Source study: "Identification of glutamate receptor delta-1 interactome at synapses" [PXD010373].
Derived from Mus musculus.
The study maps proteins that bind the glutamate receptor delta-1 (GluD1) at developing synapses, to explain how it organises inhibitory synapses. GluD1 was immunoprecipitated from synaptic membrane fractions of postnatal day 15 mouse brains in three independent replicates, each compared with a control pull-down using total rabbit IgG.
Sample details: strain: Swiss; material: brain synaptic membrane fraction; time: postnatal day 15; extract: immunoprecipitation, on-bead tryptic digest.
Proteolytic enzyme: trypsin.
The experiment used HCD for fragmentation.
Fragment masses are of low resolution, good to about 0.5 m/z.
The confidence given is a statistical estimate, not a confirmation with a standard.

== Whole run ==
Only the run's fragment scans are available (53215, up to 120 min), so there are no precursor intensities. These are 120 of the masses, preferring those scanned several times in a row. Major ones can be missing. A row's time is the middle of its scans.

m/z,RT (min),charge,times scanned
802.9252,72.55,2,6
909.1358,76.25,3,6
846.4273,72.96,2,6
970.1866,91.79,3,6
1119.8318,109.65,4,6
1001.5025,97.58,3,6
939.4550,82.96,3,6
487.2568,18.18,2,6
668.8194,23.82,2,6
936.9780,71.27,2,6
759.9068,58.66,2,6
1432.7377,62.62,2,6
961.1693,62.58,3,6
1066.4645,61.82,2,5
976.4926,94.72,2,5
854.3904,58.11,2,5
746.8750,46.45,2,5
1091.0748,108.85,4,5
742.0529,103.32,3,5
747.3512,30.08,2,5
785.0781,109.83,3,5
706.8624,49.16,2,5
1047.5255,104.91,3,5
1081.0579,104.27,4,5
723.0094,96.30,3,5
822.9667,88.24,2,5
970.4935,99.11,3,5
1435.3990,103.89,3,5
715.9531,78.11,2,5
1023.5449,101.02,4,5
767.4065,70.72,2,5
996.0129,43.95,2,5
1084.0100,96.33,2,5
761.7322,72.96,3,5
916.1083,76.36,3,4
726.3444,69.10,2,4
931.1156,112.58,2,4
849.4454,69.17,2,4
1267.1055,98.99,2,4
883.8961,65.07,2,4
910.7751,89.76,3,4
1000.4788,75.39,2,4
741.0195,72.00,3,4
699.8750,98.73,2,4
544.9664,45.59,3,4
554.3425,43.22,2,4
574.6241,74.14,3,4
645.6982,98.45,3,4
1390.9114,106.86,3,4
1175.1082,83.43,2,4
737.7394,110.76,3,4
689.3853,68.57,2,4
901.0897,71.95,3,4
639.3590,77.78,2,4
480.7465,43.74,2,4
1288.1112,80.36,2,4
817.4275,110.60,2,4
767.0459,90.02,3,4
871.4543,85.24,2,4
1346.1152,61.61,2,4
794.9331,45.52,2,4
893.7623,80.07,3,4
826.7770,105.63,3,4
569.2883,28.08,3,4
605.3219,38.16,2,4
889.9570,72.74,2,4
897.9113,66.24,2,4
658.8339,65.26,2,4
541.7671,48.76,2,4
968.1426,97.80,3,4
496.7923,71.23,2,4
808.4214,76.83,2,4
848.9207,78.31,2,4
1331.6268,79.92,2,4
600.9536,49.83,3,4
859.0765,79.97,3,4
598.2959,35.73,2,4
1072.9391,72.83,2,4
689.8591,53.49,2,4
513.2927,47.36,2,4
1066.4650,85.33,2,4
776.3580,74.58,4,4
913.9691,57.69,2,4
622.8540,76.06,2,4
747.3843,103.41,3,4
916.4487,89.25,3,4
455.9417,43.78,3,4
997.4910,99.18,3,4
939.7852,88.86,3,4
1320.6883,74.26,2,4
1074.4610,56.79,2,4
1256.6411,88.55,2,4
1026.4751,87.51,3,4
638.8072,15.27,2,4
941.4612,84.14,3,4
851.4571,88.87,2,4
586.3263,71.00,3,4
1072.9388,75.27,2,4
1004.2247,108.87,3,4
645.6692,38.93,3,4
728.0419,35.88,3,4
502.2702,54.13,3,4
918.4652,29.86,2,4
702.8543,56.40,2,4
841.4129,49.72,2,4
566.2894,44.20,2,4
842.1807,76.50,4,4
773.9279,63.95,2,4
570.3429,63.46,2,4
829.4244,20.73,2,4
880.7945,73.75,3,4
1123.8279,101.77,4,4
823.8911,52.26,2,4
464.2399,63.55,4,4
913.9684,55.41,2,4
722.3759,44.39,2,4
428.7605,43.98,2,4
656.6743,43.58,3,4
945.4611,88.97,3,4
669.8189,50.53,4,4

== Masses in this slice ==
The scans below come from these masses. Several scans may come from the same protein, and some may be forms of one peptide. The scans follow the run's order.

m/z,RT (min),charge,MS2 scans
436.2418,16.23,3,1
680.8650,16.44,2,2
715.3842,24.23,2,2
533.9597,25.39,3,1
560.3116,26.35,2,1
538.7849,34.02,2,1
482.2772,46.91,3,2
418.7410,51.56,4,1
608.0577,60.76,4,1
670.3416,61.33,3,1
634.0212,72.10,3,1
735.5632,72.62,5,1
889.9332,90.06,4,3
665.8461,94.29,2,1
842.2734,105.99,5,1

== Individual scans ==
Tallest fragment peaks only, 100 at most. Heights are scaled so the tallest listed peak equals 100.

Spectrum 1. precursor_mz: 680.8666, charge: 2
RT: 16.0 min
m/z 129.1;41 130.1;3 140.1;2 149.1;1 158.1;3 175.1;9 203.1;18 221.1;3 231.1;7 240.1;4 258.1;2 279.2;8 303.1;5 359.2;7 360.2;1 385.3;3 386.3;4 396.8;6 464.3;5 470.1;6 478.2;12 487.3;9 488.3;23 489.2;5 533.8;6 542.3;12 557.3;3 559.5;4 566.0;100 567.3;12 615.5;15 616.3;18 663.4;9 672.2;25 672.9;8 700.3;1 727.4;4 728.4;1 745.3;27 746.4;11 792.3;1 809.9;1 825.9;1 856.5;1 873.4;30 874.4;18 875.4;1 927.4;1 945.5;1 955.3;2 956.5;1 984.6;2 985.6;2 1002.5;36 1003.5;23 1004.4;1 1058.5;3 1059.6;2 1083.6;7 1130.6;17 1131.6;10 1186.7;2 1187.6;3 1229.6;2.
Possible sequences:
#1 MVKEKEEAIQR - very strong
Ion assignments: y1-17 = 158.1, y1 = 175.1, a2 = 203.1, b2 = 231.1, y2 = 303.1, b3 = 359.2, b3 iso1 = 360.2, y4 = 487.3, b4 = 488.3, b4 iso1 = 489.2, y9^2 = 566.0, y10^2 = 615.5, y5 or b5 = 616.3, y6 = 745.3, y6 iso1 = 746.4, y7 = 873.4, b8 = 945.5, y8-18 = 984.6, y8 = 1002.5, y8 iso1 = 1003.5, b9 = 1058.5, b9 iso1 = 1059.6, y9 = 1130.6, y9 iso1 = 1131.6, b10 = 1186.7

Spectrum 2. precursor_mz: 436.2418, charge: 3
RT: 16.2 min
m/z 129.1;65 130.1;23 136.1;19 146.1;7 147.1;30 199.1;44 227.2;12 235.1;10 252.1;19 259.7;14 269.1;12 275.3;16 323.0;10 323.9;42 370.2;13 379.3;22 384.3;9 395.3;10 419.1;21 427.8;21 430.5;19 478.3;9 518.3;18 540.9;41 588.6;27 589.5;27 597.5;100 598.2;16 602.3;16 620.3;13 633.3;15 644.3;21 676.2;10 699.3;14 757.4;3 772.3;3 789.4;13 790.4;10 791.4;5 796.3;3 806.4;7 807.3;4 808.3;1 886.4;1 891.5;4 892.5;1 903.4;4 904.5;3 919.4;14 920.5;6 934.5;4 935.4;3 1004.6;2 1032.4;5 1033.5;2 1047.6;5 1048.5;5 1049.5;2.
Possible sequences:
#1 LLRQYDNEKK - very strong
Ion assignments: y1-18 = 129.1, imm(Y) = 136.1, y1 = 147.1, a2 = 199.1, b2 = 227.2, y4^2 = 259.7, y2 = 275.3, b6^2 = 395.3, prec-18^3 = 430.5, y4 = 518.3, y8^2 = 540.9, y9^2 = 597.5, y5 = 633.3, b6 = 789.4, y6 = 796.3, b7 = 903.4, b7 iso1 = 904.5, b8 = 1032.4, b8 iso1 = 1033.5

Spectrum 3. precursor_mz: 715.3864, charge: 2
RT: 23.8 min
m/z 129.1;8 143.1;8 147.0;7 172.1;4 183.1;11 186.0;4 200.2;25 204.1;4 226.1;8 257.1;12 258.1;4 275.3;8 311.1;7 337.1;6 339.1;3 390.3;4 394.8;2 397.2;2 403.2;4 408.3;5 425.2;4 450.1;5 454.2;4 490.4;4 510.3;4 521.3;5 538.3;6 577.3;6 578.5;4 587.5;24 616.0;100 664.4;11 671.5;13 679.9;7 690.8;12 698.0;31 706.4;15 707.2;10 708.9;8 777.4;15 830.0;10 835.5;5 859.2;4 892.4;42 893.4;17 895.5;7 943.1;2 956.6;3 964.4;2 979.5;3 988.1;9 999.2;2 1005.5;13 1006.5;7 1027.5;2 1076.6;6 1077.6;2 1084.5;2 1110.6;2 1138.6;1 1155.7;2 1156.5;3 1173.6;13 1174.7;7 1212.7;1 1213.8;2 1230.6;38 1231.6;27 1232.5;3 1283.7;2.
Possible sequences:
#1 AQGPAIDLSSSKQK - very strong
Ion assignments: y1-18 = 129.1, y1 = 147.0, a2 = 172.1, b2-17 = 183.1, b2 = 200.2, b3 = 257.1, y2 = 275.3, b4-17 = 337.1, a5 = 397.2, y3 = 403.2, b5-17 = 408.3, b5 = 425.2, y4 = 490.4, a6 = 510.3, b6-17 = 521.3, b6 = 538.3, y5 = 577.3, y11^2 = 587.5, y12^2 = 616.0, y6 = 664.4, y13^2 = 679.9, prec-18^2 = 706.4, y7 = 777.4, b9-18 = 835.5, y8 = 892.4, y8 iso1 = 893.4, y9 = 1005.5, y9 iso1 = 1006.5, b11 = 1027.5, y10 = 1076.6, y10 iso1 = 1077.6, b12-17 = 1138.6, y11-17 = 1156.5, y11 = 1173.6, y11 iso1 = 1174.7, y12-18 = 1212.7, y12 = 1230.6, y12 iso1 = 1231.6, b13 = 1283.7

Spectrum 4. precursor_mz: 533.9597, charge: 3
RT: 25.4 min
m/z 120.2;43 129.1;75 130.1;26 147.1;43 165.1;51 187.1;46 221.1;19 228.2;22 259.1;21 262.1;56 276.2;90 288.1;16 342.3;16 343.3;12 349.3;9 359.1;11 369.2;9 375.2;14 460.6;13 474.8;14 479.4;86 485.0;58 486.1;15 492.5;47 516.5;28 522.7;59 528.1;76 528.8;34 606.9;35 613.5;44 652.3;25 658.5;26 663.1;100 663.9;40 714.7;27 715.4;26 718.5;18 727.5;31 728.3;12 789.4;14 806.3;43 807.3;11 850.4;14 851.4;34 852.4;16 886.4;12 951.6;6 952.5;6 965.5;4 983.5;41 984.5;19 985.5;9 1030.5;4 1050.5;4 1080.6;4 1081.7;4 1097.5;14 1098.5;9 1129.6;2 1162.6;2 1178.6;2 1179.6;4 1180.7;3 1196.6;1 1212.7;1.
Possible sequences:
#1 FQVKNPPHTYIQK - very strong
Ion assignments: imm(F) = 120.2, y1-18 = 129.1, y1 = 147.1, b2-17 = 259.1, b2 = 276.2, b3 = 375.2, b8^2 = 474.8, y12^3 = 485.0, y8^2 = 492.5, b9-18^2 = 516.5, prec-18^3 = 528.1, b10^2 = 606.9, y10^2 = 613.5, y5 = 652.3, y11^2 = 663.1, y6 = 789.4, y7 = 886.4, y8-18 = 965.5, y8 = 983.5, y8 iso1 = 984.5, y9-17 = 1080.6, y9-17 iso1 = 1081.7, y9 = 1097.5, y9 iso1 = 1098.5, b10 = 1212.7

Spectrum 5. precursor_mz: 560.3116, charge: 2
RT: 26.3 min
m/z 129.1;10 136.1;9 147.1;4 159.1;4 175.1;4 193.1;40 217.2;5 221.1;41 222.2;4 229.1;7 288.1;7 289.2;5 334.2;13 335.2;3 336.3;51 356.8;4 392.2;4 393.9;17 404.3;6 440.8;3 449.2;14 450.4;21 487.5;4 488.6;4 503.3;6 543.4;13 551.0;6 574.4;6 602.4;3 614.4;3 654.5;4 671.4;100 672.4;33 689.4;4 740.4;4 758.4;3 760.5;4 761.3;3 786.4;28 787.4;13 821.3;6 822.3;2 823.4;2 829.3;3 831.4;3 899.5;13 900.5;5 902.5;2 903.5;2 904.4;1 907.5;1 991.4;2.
Possible sequences:
#1 GYLDPAVTRK - very strong
Ion assignments: y1-18 = 129.1, imm(Y) = 136.1, y1 = 147.1, a2 = 193.1, b2 = 221.1, b3 = 334.2, y6^2 = 336.3, y7^2 = 393.9, y3 = 404.3, b4 = 449.2, y8^2 = 450.4, y4 = 503.3, y5 = 574.4, y6-17 = 654.5, y6 = 671.4, y6 iso1 = 672.4, y7 = 786.4, y7 iso1 = 787.4, y8 = 899.5, y8 iso1 = 900.5

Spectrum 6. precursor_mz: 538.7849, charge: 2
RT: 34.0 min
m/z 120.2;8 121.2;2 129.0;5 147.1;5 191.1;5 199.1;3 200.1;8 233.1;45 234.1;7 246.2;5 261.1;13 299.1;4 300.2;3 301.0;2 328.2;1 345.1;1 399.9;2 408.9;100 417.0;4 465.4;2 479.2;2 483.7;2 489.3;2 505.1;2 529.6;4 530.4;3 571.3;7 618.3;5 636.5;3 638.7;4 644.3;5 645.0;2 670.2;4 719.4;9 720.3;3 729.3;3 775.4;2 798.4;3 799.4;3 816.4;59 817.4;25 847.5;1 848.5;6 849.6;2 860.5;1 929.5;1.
Possible sequences:
#1 FLPTENEVK - very strong
Ion assignments: y1-18 = 129.0, y1 = 147.1, a2 = 233.1, y2 = 246.2, b2 = 261.1, y7^2 = 408.9, y8^2 = 465.4, y5 = 618.3, y6 = 719.4, y6 iso1 = 720.3, y7-18 = 798.4, y7-17 = 799.4, y7 = 816.4, y7 iso1 = 817.4

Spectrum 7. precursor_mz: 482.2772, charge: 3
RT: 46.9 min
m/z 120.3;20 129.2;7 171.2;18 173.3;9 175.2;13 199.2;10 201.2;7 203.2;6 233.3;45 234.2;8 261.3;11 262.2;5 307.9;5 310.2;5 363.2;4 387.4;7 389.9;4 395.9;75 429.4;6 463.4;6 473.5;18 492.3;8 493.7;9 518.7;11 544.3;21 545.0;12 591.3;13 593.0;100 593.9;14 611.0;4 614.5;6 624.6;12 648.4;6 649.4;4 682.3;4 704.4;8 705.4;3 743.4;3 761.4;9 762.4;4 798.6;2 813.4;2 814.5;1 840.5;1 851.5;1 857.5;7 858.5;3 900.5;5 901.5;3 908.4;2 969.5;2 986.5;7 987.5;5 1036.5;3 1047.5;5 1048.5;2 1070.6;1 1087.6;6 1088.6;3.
Compared with scan 6, this peptide measures about 368.25 Da heavier. Recurring here: that scan's b2. Shifted by that mass, divided by the ion's charge: that scan's y2 to 614.5 (y5 here), y5 to 986.5 (y8 here), y6 to 1087.6 (y9 here), y7^2 to 593.0 (y10^2 here).
Possible sequences:
#1 FLPTENEVKVLR - very strong
Ion assignments: imm(F) = 120.3, y1 = 175.2, a2 = 233.3, b2 = 261.3, y5^2 = 307.9, y3 = 387.4, y10^3 = 395.9, y7^2 = 429.4, y8^2 = 493.7, y9^2 = 544.3, y10^2 = 593.0, y5 = 614.5, y6 = 743.4, b7-18 = 813.4, y7 = 857.5, y7 iso1 = 858.5, y8 = 986.5, y8 iso1 = 987.5, y9 = 1087.6, y9 iso1 = 1088.6

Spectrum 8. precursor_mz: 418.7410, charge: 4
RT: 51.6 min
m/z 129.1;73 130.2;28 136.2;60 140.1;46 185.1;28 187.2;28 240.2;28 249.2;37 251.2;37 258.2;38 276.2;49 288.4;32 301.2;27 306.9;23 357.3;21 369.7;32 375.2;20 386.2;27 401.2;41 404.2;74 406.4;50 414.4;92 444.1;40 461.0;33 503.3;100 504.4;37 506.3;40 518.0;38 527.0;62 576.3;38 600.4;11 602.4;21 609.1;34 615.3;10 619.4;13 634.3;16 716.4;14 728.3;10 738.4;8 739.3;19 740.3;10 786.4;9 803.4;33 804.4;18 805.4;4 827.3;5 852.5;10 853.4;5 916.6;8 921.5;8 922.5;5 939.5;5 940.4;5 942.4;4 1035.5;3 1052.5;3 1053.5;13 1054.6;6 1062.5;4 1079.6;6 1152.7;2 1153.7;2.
Possible sequences:
#1 QTLLHYISNVVKEK - very strong
Ion assignments: y1-18 = 129.1, imm(Y) = 136.2, y2 = 276.2, y3-18 = 386.2, y3 = 404.2, y10^3 = 406.4, prec-18^4 = 414.4, y11^3 = 444.1, y4 = 503.3, y4 iso1 = 504.4, b10-18^2 or b5-17 = 576.3, y5 = 602.4, y10^2 = 609.1, y6 = 716.4, b6-18 = 738.4, b6-17 = 739.3, b6-17 iso1 = 740.3, y7-17 = 786.4, y7 = 803.4, y7 iso1 = 804.4, b7-17 = 852.5, b7-17 iso1 = 853.4, y8 = 916.6, b8-17 = 939.5, b9-18 = 1052.5, b9-17 = 1053.5, b9-17 iso1 = 1054.6, y9-17 = 1062.5, y9 = 1079.6

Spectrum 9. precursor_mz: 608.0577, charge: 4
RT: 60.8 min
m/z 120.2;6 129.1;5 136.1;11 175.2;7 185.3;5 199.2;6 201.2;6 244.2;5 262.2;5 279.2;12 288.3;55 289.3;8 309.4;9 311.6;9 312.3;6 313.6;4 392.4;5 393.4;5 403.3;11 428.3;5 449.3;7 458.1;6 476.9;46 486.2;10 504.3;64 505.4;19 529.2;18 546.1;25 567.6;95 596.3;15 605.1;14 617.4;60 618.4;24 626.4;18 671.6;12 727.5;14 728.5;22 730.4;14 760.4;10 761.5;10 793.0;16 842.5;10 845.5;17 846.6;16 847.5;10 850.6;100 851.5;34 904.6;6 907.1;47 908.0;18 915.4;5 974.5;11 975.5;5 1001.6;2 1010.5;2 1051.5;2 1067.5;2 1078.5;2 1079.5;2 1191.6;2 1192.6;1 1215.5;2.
Possible sequences:
#1 DNRHVYEGKDGAIEDIITDLR - very strong
Ion assignments: imm(Y) = 136.1, y1 = 175.2, b4^2 = 262.2, y2 = 288.3, y5^2 = 309.4, b5^2 = 311.6, y3 = 403.3, y4 = 504.3, y4 iso1 = 505.4, b14^3 = 529.2, b15^3 = 567.6, b16^3 = 605.1, y5 = 617.4, y5 iso1 = 618.4, b13^2 = 728.5, b14^2 = 793.0, y7 = 845.5, b15^2 = 850.6, y16^2 = 904.6, b16^2 = 907.1, y8 = 974.5, y8 iso1 = 975.5

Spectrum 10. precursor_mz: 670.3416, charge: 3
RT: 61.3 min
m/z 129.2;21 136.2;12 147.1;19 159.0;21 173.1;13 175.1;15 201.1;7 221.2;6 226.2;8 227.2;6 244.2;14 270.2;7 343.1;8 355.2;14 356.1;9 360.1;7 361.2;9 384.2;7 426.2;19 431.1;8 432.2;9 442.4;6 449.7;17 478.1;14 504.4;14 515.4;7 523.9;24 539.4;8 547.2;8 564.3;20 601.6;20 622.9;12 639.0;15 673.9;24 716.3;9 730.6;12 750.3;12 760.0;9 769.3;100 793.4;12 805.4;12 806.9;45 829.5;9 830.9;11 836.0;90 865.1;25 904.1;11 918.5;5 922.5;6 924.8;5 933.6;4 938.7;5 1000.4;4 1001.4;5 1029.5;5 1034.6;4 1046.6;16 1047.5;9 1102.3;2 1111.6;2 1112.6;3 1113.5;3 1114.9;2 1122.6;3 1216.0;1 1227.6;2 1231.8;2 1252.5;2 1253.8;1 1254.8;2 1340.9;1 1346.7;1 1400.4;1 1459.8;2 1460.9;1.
Possible sequences: none found

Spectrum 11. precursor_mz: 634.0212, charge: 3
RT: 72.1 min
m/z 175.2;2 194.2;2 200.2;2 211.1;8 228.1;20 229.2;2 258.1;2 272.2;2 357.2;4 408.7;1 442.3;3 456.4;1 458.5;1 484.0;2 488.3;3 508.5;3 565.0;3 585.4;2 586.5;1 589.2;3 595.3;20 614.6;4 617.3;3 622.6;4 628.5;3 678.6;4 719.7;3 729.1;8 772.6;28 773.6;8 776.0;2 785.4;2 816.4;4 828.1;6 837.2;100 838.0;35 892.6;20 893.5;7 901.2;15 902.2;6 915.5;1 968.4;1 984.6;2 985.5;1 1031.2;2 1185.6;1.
Possible sequences:
#1 VQESTQVLRELEISLR - very strong
Ion assignments: y1 = 175.2, b2-17 = 211.1, b2 = 228.1, b3 = 357.2, y4 = 488.3, y8^2 = 508.5, y9^2 = 565.0, y15-18^3 or y15-17^3 = 595.3, y10^2 = 614.6, y5 = 617.3, y11^2 = 678.6, y12^2 = 729.1, y13^2 = 772.6, y14-18^2 = 828.1, y14^2 = 837.2, y15-17^2 = 892.6, y15^2 = 901.2

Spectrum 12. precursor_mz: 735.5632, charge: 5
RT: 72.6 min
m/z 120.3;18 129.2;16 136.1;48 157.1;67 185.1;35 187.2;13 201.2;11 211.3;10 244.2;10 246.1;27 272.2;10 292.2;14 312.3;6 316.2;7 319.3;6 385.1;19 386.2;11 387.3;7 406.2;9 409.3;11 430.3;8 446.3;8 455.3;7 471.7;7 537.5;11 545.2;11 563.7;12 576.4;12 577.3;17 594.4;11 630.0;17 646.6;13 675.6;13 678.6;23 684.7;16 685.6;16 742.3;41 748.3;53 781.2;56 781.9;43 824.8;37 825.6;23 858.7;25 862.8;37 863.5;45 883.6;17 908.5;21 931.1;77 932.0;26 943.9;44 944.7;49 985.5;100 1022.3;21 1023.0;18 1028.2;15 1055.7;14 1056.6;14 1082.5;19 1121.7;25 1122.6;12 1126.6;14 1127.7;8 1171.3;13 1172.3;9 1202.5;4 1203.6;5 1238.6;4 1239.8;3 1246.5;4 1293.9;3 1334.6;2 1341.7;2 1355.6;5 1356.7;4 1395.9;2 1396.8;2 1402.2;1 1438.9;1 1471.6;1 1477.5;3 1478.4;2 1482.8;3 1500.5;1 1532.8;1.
Possible sequences:
#1 AIMNYQYGFNMVMSHPHAVNEIALSLNNKNPR - very strong
Ion assignments: imm(F) = 120.3, imm(Y) = 136.1, a2 or y1-18 = 157.1, b2 = 185.1, y2 = 272.2, b3 = 316.2, b4 = 430.3, b5-17 = 576.4, y17^3 = 630.0, y18^3 = 675.6, y6 = 742.3, y20^3 = 748.3, y21^3 = 781.2, y22^3 = 824.8, y23^3 = 862.8, y25^3 = 931.1, y17^2 = 943.9, y26^3 = 985.5, y27^3 = 1028.2, y9 = 1055.7, y28^3 = 1082.5, y20^2 = 1121.7, y10 = 1126.6, y10 iso1 = 1127.7, y21^2 = 1171.3, b10 = 1202.5, y23^2 = 1293.9, y25^2 = 1395.9, y26^2 = 1477.5, y13 = 1482.8

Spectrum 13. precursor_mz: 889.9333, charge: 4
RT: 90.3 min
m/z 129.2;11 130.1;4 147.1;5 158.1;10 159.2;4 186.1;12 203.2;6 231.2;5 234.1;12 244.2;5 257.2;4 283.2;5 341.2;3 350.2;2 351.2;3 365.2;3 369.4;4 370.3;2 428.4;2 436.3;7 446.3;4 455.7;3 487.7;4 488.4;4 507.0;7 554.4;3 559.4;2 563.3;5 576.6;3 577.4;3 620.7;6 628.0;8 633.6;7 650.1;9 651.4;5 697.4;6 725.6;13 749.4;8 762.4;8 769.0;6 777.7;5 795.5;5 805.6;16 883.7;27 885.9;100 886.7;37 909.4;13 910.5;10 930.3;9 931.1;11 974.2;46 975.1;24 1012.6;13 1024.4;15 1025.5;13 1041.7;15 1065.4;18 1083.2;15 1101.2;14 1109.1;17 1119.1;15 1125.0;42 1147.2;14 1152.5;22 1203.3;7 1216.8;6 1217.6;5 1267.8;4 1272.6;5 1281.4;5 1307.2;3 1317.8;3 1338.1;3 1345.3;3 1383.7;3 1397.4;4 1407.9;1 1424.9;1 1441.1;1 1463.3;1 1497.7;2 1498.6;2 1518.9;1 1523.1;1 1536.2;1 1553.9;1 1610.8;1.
Possible sequences:
#1 NAALERVEELEENISHLSEKLQDTENEAMSK - very strong
Ion assignments: y1-18 or b3^2 = 129.2, y1 = 147.1, a2 = 158.1, b2 = 186.1, y2 = 234.1, b3 = 257.2, y5^2 = 283.2, y3 = 365.2, y4 = 436.3, b10^2 = 563.3, b11^2 = 628.0, b17^3 or y17^3 = 650.1, y12^2 = 697.4, y19^3 = 725.6, b13^2 = 749.4, y14^2 or y21-18^3 = 805.6, b23^3 = 883.7, y8 = 909.4, y8 iso1 = 910.5, y16^2 = 930.3, y17^2 = 974.2, b9 = 1012.6, y9 = 1024.4, y28^3 = 1101.2, y29^3 = 1125.0, y10 = 1152.5, b21^2 = 1203.3, y21^2 = 1216.8, b12 = 1383.7, b13 = 1497.7, b13 iso1 = 1498.6, b14 = 1610.8

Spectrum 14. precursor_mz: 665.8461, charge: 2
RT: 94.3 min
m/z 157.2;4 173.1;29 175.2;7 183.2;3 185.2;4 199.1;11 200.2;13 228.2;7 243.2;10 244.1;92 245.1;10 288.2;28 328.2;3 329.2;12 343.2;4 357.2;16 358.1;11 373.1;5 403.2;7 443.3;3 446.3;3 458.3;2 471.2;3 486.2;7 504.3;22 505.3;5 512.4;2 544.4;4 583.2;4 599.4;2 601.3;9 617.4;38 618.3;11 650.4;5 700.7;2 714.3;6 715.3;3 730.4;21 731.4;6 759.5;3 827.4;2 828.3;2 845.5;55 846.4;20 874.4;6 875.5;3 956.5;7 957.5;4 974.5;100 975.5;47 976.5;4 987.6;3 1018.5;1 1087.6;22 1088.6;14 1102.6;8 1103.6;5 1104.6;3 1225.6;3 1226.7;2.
Compared with scan 9, this peptide measures about 1098.52 Da lighter. The peaks in common include that scan's y1, y2, y3, y4, y5, y7 and y8.
Possible sequences:
#1 DGAIEDIITDLR - very strong
Ion assignments: y1-18 = 157.2, b2 = 173.1, y1 = 175.2, b3 = 244.1, y2 = 288.2, a4 = 329.2, b4 = 357.2, y3 = 403.2, a5 = 458.3, y4 = 504.3, y4 iso1 = 505.3, y9^2 = 544.4, b6-18 = 583.2, b6 = 601.3, y5 = 617.4, y5 iso1 = 618.3, b7 = 714.3, b7 iso1 = 715.3, y6 = 730.4, y6 iso1 = 731.4, y7 = 845.5, y7 iso1 = 846.4, y8-18 = 956.5, y8 = 974.5, y8 iso1 = 975.5, y9 = 1087.6, y9 iso1 = 1088.6

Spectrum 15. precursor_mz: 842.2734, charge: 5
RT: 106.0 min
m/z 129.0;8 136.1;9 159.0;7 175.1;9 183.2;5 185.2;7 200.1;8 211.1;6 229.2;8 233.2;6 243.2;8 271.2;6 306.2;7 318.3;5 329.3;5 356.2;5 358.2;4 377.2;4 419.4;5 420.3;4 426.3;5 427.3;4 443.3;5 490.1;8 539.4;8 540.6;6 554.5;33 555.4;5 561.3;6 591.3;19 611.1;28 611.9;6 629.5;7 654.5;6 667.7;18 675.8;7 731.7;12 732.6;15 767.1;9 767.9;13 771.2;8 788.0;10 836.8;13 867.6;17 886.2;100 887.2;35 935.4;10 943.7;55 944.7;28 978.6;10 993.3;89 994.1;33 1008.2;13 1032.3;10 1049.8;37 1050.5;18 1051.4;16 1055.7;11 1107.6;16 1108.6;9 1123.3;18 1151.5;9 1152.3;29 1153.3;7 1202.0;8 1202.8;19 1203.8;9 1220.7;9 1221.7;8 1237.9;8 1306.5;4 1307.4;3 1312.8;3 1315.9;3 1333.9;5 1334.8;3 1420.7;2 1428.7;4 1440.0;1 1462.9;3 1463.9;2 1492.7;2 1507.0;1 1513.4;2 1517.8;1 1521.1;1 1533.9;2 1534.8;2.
Possible sequences: no confident match

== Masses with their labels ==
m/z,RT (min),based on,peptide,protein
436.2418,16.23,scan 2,LLRQYDNEKK,Fmnl2 (or a close relative)
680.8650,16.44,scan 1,MVKEKEEAIQR,Fmnl2
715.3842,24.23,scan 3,AQGPAIDLSSSKQK,Fmnl2
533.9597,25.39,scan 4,FQVKNPPHTYIQK,Fmnl2 (or a close relative)
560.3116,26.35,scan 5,GYLDPAVTRK,Fmnl2
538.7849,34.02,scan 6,FLPTENEVK,Fmnl2
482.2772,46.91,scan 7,FLPTENEVKVLR,Fmnl2
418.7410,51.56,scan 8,QTLLHYISNVVKEK,Fmnl2
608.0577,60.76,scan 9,DNRHVYEGKDGAIEDIITDLR,a variant or close relative of Fmnl2
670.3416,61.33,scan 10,no label,-
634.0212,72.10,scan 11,VQESTQVLRELEISLR,Fmnl2
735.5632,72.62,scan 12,AIMNYQYGFNMVMSHPHAVNEIALSLNNKNPR,Fmnl2
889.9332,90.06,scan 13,NAALERVEELEENISHLSEKLQDTENEAMSK,Fmnl2
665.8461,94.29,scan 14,DGAIEDIITDLR,a variant or close relative of Fmnl2
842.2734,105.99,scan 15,no label,-

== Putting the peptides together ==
- Scans 1, 2, 3, 4, 5, 6, 7, 8, 9, 11, 12, 13 and 14: 13 peptides of Formin-like protein 2 (Fmnl2, A2APV2) or of its close relatives.